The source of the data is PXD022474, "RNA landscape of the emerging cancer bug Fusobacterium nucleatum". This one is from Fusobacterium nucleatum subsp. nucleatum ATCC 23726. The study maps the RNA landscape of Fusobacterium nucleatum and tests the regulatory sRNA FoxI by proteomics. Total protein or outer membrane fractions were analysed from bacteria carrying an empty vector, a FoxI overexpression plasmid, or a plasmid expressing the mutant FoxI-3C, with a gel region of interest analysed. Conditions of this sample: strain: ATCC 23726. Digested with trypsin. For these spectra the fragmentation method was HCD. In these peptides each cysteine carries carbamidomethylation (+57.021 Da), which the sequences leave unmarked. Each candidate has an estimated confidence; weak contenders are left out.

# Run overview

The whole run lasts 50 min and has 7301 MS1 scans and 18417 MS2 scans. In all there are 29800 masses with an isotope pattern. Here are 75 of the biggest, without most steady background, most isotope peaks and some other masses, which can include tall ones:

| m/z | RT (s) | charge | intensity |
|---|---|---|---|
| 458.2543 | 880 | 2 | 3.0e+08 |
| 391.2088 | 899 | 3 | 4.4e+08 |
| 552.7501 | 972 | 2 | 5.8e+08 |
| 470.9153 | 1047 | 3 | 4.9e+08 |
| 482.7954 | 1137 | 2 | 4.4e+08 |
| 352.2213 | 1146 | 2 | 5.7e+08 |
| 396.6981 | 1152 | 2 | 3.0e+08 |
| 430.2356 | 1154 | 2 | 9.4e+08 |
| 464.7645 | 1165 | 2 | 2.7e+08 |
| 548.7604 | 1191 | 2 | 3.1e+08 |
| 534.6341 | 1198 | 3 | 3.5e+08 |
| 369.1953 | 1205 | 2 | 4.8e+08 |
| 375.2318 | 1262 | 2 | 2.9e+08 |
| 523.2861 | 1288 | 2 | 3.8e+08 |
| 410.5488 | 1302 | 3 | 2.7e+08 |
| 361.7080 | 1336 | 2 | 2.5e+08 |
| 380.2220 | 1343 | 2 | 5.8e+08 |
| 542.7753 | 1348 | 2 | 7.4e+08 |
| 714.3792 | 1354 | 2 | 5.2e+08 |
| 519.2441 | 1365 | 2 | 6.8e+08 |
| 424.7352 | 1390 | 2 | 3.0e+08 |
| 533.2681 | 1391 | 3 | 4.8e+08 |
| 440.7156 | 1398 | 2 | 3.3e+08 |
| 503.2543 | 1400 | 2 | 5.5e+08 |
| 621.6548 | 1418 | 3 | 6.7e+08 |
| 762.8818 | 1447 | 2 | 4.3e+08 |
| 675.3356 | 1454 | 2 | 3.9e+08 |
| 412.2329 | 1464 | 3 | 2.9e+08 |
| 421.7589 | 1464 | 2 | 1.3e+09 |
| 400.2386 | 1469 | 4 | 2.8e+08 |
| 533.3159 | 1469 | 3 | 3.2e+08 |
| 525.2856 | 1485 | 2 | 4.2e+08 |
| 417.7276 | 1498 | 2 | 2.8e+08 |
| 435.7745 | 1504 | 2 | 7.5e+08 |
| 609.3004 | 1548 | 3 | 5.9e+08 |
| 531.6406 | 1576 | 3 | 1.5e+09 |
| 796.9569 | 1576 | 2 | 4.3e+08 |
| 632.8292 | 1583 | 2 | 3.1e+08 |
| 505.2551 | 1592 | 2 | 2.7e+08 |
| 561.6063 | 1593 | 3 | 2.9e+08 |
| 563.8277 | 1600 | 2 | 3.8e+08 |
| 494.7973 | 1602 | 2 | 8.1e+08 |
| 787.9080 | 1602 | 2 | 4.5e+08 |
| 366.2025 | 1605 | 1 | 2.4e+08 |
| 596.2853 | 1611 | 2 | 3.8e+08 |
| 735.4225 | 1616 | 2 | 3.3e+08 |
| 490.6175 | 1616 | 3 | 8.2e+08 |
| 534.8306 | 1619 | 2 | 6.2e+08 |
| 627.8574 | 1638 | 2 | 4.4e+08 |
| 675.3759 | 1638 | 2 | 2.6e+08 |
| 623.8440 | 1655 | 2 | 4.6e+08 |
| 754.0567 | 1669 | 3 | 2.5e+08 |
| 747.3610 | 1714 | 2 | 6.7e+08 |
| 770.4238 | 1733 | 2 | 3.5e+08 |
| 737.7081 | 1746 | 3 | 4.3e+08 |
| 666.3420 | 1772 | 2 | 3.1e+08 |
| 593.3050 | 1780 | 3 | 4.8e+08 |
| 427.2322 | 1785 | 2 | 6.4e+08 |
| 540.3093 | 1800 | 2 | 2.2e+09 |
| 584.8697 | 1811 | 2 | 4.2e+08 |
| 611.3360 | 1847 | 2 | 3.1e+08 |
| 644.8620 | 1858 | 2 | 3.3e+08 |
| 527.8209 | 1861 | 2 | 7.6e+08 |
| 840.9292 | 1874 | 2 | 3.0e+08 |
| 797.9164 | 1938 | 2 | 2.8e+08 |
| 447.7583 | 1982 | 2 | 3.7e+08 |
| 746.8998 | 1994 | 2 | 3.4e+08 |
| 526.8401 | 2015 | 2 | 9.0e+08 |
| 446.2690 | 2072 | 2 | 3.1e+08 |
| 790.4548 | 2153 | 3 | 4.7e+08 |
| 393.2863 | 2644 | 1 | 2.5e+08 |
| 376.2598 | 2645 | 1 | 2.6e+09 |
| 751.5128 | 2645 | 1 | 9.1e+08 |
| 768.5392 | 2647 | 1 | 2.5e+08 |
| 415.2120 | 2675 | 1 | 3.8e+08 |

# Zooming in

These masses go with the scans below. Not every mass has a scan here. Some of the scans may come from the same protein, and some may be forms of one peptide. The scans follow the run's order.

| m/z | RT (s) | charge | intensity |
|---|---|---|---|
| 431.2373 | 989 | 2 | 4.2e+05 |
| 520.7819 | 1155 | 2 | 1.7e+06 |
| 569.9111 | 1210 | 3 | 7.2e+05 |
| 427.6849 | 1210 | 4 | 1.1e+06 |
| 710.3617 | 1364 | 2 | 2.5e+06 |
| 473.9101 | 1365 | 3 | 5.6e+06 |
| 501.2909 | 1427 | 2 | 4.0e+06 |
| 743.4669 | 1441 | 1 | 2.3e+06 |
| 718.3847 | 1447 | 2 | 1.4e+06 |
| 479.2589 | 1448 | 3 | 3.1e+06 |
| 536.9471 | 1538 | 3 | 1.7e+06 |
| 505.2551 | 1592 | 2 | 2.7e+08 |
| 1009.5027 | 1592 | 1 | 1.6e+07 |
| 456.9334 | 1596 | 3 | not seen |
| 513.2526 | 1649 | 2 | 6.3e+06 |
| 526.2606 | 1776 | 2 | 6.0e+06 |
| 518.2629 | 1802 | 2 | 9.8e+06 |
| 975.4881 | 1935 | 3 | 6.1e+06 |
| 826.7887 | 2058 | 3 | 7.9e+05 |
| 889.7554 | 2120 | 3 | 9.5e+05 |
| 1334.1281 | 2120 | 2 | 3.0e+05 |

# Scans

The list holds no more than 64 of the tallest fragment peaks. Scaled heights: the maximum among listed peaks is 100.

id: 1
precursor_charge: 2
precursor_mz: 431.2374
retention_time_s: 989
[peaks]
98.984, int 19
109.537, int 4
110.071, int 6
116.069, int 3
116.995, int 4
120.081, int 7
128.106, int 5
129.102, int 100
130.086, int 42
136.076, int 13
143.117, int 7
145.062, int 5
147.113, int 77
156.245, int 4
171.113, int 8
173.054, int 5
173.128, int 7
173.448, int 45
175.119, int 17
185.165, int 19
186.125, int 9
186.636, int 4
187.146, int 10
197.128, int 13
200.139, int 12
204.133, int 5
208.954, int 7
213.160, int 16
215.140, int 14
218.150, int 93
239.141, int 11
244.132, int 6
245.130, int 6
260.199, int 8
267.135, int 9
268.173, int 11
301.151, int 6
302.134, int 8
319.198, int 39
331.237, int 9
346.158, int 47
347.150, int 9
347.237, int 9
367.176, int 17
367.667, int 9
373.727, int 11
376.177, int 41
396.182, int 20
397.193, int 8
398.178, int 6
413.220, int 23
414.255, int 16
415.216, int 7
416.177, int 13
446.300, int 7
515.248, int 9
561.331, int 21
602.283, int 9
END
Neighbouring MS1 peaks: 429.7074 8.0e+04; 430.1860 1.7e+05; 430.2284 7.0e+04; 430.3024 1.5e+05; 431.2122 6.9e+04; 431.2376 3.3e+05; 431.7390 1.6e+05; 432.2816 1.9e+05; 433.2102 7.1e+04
Proposed peptide: DGKDVSIK
Probability: 99%
Ion assignments:
ion	m/z
y1+	147.113
y2+	260.199
y3+	347.237
y4+	446.300
y5+	561.331
y7++	373.727
b2+	173.054
b3+	301.151
b4+	416.177
b5+	515.248
b6+	602.283
y1-H2O+	129.102
y1-NH3+	130.086
y4-NH3++	215.140
a2+	145.062

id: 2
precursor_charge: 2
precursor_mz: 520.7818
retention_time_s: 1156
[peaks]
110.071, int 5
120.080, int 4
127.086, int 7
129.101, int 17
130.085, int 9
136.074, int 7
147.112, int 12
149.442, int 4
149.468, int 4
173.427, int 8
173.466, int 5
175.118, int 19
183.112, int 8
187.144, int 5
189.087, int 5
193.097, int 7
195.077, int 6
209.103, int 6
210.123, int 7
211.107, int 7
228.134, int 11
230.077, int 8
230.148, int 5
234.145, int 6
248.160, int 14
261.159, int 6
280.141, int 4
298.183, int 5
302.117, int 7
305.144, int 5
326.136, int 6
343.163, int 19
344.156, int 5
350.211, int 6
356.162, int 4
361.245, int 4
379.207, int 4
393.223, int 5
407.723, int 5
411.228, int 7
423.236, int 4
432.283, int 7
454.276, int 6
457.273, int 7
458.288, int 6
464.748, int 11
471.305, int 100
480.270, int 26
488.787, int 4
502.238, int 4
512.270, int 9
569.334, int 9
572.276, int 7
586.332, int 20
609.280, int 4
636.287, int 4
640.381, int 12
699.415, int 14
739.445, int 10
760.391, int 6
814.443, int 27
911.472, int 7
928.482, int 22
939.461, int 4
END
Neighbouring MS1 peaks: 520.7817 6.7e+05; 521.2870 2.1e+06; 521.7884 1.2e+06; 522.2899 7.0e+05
Proposed peptide: [Delta:H(2)C(2)]-QM[Oxidation]VAHALTK
Probability: 90%
Ion assignments:
ion	m/z
y1+	147.112
y2+	248.160
y3+	361.245
y4+	432.283
y5+	569.334
y6+	640.381
y7+	739.445
b2+	302.117
b5+	609.280
b5++	305.144
y1-H2O+	129.101
y1-NH3+	130.085
y2-H2O+	230.148
a1+	127.086
p-NH3++	512.270
H immonium	110.071

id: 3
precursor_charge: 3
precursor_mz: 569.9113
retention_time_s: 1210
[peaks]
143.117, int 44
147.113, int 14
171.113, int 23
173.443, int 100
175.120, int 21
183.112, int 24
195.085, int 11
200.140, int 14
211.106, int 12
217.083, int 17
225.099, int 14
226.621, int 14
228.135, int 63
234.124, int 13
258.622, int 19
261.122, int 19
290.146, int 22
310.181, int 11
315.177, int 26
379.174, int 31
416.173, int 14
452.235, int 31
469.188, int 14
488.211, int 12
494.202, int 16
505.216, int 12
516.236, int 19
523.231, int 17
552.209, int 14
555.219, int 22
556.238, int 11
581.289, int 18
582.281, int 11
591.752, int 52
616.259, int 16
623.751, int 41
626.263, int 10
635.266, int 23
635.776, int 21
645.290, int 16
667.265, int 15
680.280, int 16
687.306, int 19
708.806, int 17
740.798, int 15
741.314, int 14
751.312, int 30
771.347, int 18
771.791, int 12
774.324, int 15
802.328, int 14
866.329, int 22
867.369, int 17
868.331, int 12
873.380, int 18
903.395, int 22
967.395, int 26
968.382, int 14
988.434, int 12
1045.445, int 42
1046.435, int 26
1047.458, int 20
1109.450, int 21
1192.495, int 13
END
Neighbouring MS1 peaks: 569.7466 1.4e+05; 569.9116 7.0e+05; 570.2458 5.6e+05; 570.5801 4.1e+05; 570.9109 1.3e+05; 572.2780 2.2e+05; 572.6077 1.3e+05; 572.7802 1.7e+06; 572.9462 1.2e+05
Proposed peptide: LNFSHGDYEEHGM[Oxidation]R
Probability: 99%
Ion assignments:
ion	m/z
y1+	175.120
y3+	379.174
y4+	516.236
y4++	258.622
y5+	645.290
y6+	774.324
y7++	469.188
y9+	1109.450
y9++	555.219
y10++	623.751
y11++	667.265
y12++	740.798
y12+++	494.202
b2+	228.135
b7+	771.347
b10+	1192.495
y3-CH4SO+	315.177
y4-CH4SO+	452.235
y4-CH4SO++	226.621
y10-CH4SO++	591.752
y11-CH4SO++	635.266
y12-CH4SO++	708.806
b2-NH3+	211.106
b5-H2O+	581.289
b9-H2O+	1045.445
b9-NH3+	1046.435
b9-H2O++	523.231
a2+	200.140

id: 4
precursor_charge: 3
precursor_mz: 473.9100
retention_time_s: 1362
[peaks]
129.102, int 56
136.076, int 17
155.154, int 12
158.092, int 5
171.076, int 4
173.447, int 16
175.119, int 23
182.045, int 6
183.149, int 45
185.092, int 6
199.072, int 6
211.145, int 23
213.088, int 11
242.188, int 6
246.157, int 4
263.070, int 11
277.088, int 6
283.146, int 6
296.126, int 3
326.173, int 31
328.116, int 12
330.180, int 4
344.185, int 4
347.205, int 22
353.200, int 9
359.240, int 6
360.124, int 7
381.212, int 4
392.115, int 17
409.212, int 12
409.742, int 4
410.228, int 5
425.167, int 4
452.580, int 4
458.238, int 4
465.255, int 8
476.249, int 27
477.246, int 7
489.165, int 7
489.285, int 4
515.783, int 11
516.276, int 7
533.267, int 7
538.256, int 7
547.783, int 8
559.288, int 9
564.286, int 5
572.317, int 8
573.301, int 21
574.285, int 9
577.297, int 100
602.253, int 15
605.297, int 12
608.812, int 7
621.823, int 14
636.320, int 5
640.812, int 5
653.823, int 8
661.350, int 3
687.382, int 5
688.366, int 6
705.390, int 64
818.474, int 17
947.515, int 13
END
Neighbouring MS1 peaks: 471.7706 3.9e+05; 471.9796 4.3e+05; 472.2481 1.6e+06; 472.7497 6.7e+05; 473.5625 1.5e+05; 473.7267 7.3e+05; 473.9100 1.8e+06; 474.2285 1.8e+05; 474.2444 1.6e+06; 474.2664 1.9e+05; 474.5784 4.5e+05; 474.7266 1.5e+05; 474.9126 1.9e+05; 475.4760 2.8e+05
Proposed peptide: [Delta:H(2)C(2)]-IADM[Oxidation]EIKTETAR
Probability: 90%
Ion assignments:
ion	m/z
y1+	175.119
y2+	246.157
y3+	347.205
y4+	476.249
y5+	577.297
y6+	705.390
y6++	353.200
y7+	818.474
y7++	409.742
y8+	947.515
y9++	547.783
y10++	605.297
y11++	640.812
b2+	211.145
b3+	326.173
b5+	602.253
y1-NH3+	158.092
y3-NH3+	330.180
y4-H2O+	458.238
y5-H2O+	559.288
y6-H2O+	687.382
y6-NH3+	688.366
y8-H2O++	465.255
y9-CH4SO++	515.783
y11-CH4SO++	608.812
b4-CH4SO+	409.212
b5-CH4SO+	538.256
a2+	183.149
p-CH4SO+++	452.580
internal IK	242.188
internal DM[Oxidation]	263.070
internal M[Oxidation]E	277.088
internal DM[Oxidation]E	392.115

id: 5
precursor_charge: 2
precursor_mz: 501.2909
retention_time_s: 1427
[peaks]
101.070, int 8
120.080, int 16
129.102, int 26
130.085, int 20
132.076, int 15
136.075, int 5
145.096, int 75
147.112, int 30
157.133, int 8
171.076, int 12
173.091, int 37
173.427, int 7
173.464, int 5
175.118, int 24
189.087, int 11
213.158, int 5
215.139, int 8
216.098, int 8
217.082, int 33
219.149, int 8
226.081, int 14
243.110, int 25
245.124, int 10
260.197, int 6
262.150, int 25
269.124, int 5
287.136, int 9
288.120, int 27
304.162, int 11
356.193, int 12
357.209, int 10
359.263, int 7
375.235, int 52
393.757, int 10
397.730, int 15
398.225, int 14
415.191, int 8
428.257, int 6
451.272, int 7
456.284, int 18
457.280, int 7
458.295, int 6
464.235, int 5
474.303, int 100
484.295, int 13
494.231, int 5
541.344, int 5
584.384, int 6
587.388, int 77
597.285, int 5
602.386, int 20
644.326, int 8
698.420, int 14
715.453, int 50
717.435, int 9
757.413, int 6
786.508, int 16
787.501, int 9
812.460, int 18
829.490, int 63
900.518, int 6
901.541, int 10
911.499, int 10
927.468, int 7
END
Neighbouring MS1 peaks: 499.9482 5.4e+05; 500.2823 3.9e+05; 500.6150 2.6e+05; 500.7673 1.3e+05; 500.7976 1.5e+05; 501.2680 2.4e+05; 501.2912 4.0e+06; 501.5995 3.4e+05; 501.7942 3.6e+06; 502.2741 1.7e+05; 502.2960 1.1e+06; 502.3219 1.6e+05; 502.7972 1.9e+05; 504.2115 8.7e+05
Proposed peptide: TANQLVLSR
Probability: 99%
Ion assignments:
ion	m/z
y1+	175.118
y2+	262.150
y3+	375.235
y4+	474.303
y5+	587.388
y6+	715.453
y7+	829.490
y8+	900.518
b2+	173.091
b3+	287.136
b4+	415.191
y2-NH3+	245.124
y4-H2O+	456.284
y4-NH3+	457.280
y6-NH3+	698.420
y7-NH3+	812.460
b3-H2O+	269.124
a2+	145.096
internal LV	213.158
internal NQ	243.110
internal NQL	356.193
Q immonium	101.070
Apparently also in the isolation window: TDAIKDLVK, 2+, precursor 501.79. Ions: y1+ 147.112, b2+ 217.082, b3+ 288.120, y3+ 359.263, y5+ 602.386, b6+ 644.326, b7+ 757.413, y7+ 786.508

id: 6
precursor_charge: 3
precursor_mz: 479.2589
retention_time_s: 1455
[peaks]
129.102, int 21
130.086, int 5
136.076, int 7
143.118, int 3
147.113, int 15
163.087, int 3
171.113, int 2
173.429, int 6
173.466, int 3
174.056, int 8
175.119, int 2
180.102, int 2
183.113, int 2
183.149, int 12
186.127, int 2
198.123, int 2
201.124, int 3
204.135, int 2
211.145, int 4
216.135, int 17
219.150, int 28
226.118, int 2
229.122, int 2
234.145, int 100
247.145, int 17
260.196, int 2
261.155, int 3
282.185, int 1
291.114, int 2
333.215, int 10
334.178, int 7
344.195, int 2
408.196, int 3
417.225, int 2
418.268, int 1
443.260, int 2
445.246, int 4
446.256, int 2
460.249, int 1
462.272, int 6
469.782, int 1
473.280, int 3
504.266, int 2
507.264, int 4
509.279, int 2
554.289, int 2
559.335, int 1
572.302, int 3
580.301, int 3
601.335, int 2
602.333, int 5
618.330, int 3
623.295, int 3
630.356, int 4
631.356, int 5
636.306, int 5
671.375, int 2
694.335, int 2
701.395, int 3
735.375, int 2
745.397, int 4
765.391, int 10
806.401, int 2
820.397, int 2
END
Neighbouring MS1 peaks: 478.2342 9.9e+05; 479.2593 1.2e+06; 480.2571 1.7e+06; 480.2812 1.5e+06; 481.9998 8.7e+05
Proposed peptide: GKYPLAAVEVM[Oxidation]NK
Probability: 90%
Ion assignments:
ion	m/z
y1+	147.113
y2+	261.155
y3+	408.196
y4+	507.264
y5+	636.306
y6+	735.375
y7+	806.401
b2+	186.127
b5+	559.335
b6+	630.356
b7+	701.395
y1-H2O+	129.102
y1-NH3+	130.086
y3-CH4SO+	344.195
y4-CH4SO+	443.260
y6-CH4SO+	671.375
Y immonium	136.076

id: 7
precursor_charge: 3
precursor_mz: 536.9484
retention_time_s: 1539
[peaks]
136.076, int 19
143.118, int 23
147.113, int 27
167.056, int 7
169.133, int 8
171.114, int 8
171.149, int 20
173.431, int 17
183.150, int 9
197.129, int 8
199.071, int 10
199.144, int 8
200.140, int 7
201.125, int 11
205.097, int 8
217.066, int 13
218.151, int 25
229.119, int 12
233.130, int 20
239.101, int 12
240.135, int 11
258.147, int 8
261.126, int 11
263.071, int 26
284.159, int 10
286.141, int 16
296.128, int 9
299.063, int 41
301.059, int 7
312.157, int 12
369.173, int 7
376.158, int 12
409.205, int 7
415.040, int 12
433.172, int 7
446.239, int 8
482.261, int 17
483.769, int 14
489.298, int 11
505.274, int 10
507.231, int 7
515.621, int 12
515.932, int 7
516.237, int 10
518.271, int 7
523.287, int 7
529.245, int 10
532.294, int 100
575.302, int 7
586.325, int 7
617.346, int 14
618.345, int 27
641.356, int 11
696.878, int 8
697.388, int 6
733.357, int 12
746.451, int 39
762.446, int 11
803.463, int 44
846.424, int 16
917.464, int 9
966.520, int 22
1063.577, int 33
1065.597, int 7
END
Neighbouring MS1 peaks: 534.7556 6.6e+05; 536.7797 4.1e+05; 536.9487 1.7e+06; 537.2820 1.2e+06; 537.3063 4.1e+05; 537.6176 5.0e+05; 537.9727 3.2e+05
Proposed peptide: M[Oxidation]DLGLPYGKESAIAK
Probability: 99%
Ion assignments:
ion	m/z
y1+	147.113
y2+	218.151
y5+	489.298
y6+	618.345
y7+	746.451
y8+	803.463
y9+	966.520
y9++	483.769
y10+	1063.577
y10++	532.294
y12++	617.346
b2+	263.071
b3+	376.158
b4+	433.172
y2-H2O+	200.140
y2-NH3+	201.125
y10-H2O++	523.287
b2-CH4SO+	199.071
b3-CH4SO+	312.157
b5-CH4SO+	482.261
internal LG-CO	143.118
internal LG	171.114
internal DL	229.119
internal PY-CO	233.130
internal KE-H2O	240.135
internal KE	258.147
internal PY	261.126
internal DLG	286.141
internal PYGK	446.239
Y immonium	136.076

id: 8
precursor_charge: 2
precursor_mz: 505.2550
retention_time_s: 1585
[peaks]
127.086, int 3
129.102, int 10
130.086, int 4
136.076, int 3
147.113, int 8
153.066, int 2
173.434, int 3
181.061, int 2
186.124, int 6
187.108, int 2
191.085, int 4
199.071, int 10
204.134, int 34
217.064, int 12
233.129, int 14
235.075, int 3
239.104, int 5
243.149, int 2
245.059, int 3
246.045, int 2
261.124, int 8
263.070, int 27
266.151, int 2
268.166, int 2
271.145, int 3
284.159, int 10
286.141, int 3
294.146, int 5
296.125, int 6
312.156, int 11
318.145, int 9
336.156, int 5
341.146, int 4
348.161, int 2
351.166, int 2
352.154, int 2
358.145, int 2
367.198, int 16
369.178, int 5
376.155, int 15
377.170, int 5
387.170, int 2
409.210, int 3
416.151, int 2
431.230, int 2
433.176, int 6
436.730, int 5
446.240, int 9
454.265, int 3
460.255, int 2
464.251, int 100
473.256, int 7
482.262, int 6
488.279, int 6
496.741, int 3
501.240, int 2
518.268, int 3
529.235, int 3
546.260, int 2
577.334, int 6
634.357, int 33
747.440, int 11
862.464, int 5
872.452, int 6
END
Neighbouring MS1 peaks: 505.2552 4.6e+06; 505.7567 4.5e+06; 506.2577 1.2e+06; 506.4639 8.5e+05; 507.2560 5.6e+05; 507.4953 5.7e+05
Against scan 7, this peptide measures about 599.33 Da lighter. The peaks in common include scan 7's b2+, b3+, b4+ and y1+. Moved by the same mass: scan 7's y8+ to 204.134 (y2+ here), y9+ to 367.198 (y3+ here), y10+ to 464.251 (y4+ here).
Proposed peptide: M[Oxidation]DLGLPYGK
Probability: 99%
Ion assignments:
ion	m/z
y1+	147.113
y2+	204.134
y3+	367.198
y4+	464.251
y5+	577.334
y6+	634.357
y7+	747.440
y8+	862.464
b2+	263.070
b3+	376.155
b4+	433.176
b5+	546.260
y1-H2O+	129.102
y1-NH3+	130.086
y2-H2O+	186.124
y2-NH3+	187.108
y4-H2O+	446.240
b2-CH4SO+	199.071
b2-H2O+	245.059
b3-CH4SO+	312.156
b3-H2O+	358.145
b4-CH4SO+	369.178
b5-CH4SO+	482.262
a2+	235.075
a3+	348.161
a5+	518.268
p-CH4SO++	473.256
p-NH3++	496.741
internal PY-CO	233.129
internal PY	261.124
internal GLP	268.166
internal DLG	286.141
internal PYG	318.145
internal GLPY	431.230
Y immonium	136.076

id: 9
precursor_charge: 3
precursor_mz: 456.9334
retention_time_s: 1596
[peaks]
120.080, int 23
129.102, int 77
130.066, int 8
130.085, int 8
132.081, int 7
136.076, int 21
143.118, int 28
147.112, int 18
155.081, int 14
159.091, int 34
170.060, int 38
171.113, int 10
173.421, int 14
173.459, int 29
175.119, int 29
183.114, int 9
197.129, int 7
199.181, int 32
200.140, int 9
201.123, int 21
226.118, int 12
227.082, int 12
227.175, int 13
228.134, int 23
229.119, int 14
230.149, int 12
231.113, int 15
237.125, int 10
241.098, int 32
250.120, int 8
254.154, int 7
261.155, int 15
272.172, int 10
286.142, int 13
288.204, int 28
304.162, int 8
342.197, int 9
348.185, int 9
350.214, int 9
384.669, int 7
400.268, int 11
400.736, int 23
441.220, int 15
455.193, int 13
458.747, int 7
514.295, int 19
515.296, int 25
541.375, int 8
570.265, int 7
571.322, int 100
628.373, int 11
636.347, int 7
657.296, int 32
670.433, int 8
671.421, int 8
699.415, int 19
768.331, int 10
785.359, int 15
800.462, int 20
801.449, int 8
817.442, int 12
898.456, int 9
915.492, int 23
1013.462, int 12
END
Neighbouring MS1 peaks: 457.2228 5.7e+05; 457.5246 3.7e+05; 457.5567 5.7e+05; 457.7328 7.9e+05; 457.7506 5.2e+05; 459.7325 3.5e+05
Proposed peptide: GGILLDTKGPEIR
Probability: 50%
Other possibilities: GGLLLDTKGPEIR - 50%
These differ only by I and L, which have the same mass.
Ion assignments, taking the likeliest candidate:
ion	m/z
y1+	175.119
y2+	288.204
y4+	514.295
y5+	571.322
y6+	699.415
y6++	350.214
y7+	800.462
y7++	400.736
y8+	915.492
b3+	228.134
y8-NH3+	898.456
a3+	200.140

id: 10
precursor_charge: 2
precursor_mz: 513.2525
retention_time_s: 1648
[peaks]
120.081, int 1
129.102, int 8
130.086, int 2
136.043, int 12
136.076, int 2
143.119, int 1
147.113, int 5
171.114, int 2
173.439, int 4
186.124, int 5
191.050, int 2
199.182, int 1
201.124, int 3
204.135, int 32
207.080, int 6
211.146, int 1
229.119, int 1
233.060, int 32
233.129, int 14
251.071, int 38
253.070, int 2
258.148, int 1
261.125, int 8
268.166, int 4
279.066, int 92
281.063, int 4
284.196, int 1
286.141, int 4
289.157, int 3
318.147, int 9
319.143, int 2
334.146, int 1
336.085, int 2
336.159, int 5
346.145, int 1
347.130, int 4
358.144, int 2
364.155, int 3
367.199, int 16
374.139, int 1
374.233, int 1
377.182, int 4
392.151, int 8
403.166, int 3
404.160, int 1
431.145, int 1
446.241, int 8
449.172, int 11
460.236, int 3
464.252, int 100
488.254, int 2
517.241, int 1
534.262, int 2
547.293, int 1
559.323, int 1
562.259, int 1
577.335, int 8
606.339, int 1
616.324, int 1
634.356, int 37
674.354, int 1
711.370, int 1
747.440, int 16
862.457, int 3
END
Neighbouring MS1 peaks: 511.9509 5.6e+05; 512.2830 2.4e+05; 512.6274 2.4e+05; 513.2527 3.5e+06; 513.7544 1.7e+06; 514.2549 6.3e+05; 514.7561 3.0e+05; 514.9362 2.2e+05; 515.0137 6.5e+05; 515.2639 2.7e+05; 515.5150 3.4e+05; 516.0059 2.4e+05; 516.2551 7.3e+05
Relative to scan 8, the neutral mass is about 16.00 Da heavier. Shared peaks include scan 8's y1+, y2+, y3+, y4+, y5+, y6+ and y7+. Shifted by that mass: scan 8's b2+ to 279.066, b3+ to 392.151, b4+ to 449.172, b5+ to 562.259.
Proposed peptide: M[Dioxidation]DLGLPYGK
Probability: 90%
Ion assignments:
ion	m/z
y1+	147.113
y2+	204.135
y3+	367.199
y4+	464.252
y5+	577.335
y6+	634.356
y7+	747.440
b2+	279.066
b3+	392.151
b4+	449.172
b5+	562.259
y1-H2O+	129.102
y1-NH3+	130.086
y2-H2O+	186.124
y4-H2O+	446.241
b3-H2O+	374.139
a1+	136.043
a2+	251.071
a3+	364.155
a5+	534.262
internal LG-CO	143.119
internal LG	171.114
internal DL-CO	201.124
internal LP	211.146
internal DL	229.119
internal PY-CO	233.129
internal PY	261.125
internal GLP	268.166
internal LGL	284.196
internal DLG	286.141
internal PYG	318.147
Y immonium	136.076

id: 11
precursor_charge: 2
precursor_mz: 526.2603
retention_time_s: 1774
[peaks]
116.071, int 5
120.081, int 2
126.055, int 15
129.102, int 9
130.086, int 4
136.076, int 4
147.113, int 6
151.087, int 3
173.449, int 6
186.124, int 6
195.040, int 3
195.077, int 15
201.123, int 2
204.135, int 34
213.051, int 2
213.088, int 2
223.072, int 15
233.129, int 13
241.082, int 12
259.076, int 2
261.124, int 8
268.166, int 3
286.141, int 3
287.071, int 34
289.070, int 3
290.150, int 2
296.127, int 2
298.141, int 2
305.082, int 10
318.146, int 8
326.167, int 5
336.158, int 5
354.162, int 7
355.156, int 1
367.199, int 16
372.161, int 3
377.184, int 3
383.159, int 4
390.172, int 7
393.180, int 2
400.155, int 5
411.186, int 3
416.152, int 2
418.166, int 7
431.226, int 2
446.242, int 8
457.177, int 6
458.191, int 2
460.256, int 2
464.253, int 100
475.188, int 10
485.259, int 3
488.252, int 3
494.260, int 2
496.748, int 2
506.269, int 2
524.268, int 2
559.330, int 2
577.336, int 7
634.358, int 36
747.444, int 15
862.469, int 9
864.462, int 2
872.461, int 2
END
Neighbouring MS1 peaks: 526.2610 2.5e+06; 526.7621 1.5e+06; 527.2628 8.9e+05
Relative to scan 8, this peptide measures about 42.01 Da heavier. Shared peaks include scan 8's y1+, y2+, y3+, y4+, y5+, y6+, y7+ and y8+. Moved by the same mass: that scan's b2+ to 305.082, b3+ to 418.166, b4+ to 475.188.
Proposed peptide: [Acetyl]-M[Oxidation]DLGLPYGK
Probability: 90%
Ion assignments:
ion	m/z
y1+	147.113
y2+	204.135
y3+	367.199
y4+	464.253
y5+	577.336
y6+	634.358
y7+	747.444
y8+	862.469
b2+	305.082
b3+	418.166
b4+	475.188
y1-H2O+	129.102
y1-NH3+	130.086
y2-H2O+	186.124
y4-H2O+	446.242
b2-CH4SO+	241.082
b2-H2O+	287.071
b3-H2O+	400.155
b4-CH4SO+	411.186
b4-H2O+	457.177
a3+	390.172
p-CH4SO++	494.260
internal PY-CO	233.129
internal PY	261.124
internal GLP	268.166
internal DLG	286.141
internal PYG	318.146
Y immonium	136.076

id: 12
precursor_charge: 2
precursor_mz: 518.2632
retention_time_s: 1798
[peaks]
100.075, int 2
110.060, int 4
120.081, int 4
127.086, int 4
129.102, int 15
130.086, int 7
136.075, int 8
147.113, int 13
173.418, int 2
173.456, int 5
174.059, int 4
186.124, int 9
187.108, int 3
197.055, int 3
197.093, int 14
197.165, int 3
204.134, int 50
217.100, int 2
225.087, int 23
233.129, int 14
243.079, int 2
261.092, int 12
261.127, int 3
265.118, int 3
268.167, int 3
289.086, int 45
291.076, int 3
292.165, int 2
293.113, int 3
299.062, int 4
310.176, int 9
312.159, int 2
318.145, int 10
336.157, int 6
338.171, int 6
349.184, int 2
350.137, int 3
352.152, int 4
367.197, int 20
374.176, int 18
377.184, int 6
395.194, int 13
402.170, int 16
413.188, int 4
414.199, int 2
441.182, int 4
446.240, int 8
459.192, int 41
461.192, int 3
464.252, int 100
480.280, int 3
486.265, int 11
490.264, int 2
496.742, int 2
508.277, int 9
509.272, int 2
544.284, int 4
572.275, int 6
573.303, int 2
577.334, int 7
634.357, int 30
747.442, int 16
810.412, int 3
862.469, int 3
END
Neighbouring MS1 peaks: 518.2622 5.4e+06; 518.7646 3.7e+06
Relative to scan 8, this peptide measures about 26.02 Da heavier. Recurring here: that scan's y1+, y2+, y3+, y4+, y5+, y6+, y7+ and y8+. Moved by the same mass: that scan's b2+ to 289.086, b3+ to 402.170, b4+ to 459.192, b5+ to 572.275.
Proposed peptide: [Delta:H(2)C(2)]-M[Oxidation]DLGLPYGK
Probability: 90%
Ion assignments:
ion	m/z
y1+	147.113
y2+	204.134
y3+	367.197
y4+	464.252
y5+	577.334
y6+	634.357
y7+	747.442
y8+	862.469
b1+	174.059
b2+	289.086
b3+	402.170
b4+	459.192
b5+	572.275
y1-H2O+	129.102
y1-NH3+	130.086
y2-H2O+	186.124
y2-NH3+	187.108
y4-H2O+	446.240
b2-CH4SO+	225.087
b3-CH4SO+	338.171
b4-CH4SO+	395.194
b4-H2O+	441.182
b5-CH4SO+	508.277
a2+	261.092
a3+	374.176
a5+	544.284
p-CH4SO++	486.265
internal GLP	268.167
internal PYG	318.145
Y immonium	136.075

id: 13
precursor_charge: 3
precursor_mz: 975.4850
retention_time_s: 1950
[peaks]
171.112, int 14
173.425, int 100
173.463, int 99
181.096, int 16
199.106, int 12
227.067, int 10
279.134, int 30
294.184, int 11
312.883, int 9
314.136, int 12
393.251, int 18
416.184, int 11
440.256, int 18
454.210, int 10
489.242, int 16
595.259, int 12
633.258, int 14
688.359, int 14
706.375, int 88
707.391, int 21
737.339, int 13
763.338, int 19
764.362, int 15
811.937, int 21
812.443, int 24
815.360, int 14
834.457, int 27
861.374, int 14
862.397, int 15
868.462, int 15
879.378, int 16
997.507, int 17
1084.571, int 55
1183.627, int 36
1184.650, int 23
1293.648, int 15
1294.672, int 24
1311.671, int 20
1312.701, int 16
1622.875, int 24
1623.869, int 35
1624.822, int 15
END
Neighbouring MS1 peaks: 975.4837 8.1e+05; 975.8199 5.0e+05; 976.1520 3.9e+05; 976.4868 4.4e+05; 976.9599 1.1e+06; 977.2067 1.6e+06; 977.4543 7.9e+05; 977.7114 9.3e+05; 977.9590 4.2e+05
Proposed peptide: no reliable match

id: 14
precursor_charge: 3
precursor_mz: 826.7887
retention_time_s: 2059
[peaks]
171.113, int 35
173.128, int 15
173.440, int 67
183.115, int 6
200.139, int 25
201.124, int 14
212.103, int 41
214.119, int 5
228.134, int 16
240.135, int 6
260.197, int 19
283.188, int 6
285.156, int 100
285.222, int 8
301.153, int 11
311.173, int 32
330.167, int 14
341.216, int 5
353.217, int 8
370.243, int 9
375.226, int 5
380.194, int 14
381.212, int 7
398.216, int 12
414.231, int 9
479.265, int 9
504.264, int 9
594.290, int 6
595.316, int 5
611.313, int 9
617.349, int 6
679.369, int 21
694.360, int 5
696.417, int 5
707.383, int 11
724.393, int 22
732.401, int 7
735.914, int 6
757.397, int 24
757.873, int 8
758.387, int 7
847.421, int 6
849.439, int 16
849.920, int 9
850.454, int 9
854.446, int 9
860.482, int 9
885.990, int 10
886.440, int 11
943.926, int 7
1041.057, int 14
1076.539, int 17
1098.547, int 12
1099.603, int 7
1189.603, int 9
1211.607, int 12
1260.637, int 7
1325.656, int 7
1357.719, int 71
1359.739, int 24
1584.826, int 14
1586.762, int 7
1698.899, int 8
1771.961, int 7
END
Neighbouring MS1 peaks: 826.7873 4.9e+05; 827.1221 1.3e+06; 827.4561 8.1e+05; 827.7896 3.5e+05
Proposed peptide: GINLPNVSVNLPALSEKDIEDLK
Probability: 99%
Ion assignments:
ion	m/z
y2+	260.197
y3+	375.226
y4+	504.264
y5+	617.349
y7+	860.482
y9+	1076.539
y10++	595.316
y12+	1357.719
y12++	679.369
y13++	735.914
y14+	1584.826
y16++	885.990
y19++	1041.057
b2+	171.113
b3+	285.156
b4-NH3+	381.212
internal NVS	301.153
internal PNV	311.173
internal LSE	330.167
internal INL	341.216
internal SVNL	414.231
internal PNVSVN	611.313

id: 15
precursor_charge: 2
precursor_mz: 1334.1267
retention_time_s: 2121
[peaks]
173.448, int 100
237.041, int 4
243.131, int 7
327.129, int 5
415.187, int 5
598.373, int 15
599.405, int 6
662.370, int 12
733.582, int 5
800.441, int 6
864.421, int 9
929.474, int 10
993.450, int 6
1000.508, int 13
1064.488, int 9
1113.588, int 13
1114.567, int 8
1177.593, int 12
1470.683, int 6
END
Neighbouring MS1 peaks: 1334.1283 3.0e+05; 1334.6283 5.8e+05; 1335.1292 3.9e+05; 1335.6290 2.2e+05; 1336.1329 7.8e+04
Proposed peptide: IESQEGLDNFDEILAESDGIM[Oxidation]VAR
Probability: 90%
Ion assignments:
ion	m/z
y6+	662.370
y8+	864.421
y9+	993.450
y10+	1064.488
y11+	1177.593
b2+	243.131

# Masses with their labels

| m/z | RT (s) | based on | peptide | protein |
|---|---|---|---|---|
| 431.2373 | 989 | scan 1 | DGKDVSIK | pyk |
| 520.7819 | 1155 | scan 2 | [Delta:H(2)C(2)]-QM[Oxidation]VAHALTK | acdA |
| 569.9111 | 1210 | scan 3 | LNFSHGDYEEHGM[Oxidation]R | pyk |
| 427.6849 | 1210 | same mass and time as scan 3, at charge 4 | LNFSHGDYEEHGM[Oxidation]R | pyk |
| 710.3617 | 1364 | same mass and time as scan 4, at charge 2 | [Delta:H(2)C(2)]-IADM[Oxidation]EIKTETAR | acdA |
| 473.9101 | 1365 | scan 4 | [Delta:H(2)C(2)]-IADM[Oxidation]EIKTETAR | acdA |
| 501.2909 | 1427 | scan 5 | TANQLVLSR | pyk |
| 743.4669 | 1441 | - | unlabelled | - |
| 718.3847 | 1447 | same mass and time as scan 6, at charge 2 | GKYPLAAVEVM[Oxidation]NK | pyk |
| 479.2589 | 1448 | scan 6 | GKYPLAAVEVM[Oxidation]NK | pyk |
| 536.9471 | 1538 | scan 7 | M[Oxidation]DLGLPYGKESAIAK | acdA |
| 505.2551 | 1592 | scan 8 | M[Oxidation]DLGLPYGK | acdA |
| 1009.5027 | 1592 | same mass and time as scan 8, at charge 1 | M[Oxidation]DLGLPYGK | acdA |
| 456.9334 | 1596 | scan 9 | GGILLDTKGPEIR (I or L uncertain) | pyk |
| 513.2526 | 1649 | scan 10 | M[Dioxidation]DLGLPYGK | acdA |
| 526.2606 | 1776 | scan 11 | [Acetyl]-M[Oxidation]DLGLPYGK | acdA |
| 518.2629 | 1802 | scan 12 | [Delta:H(2)C(2)]-M[Oxidation]DLGLPYGK | acdA |
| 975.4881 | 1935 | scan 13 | unlabelled | - |
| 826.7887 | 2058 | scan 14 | GINLPNVSVNLPALSEKDIEDLK | pyk |
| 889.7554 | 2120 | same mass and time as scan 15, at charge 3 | IESQEGLDNFDEILAESDGIM[Oxidation]VAR | pyk |
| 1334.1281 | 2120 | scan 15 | IESQEGLDNFDEILAESDGIM[Oxidation]VAR | pyk |

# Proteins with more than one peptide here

- Scans 1, 3, 5, 6, 9, 14 and 15: 7 peptides of Pyruvate kinase (pyk, D5RFQ4). These scans cover residues 36-49, 64-76, 82-89, 160-182, 224-247, 321-333 and 407-415 of its 475 residues.
- Scans 2, 4, 7, 8, 10, 11 and 12: 4 peptides of Acyl-CoA dehydrogenase, C-terminal domain protein (acdA, D5REL3). These scans cover residues 283-318 of its 378 residues.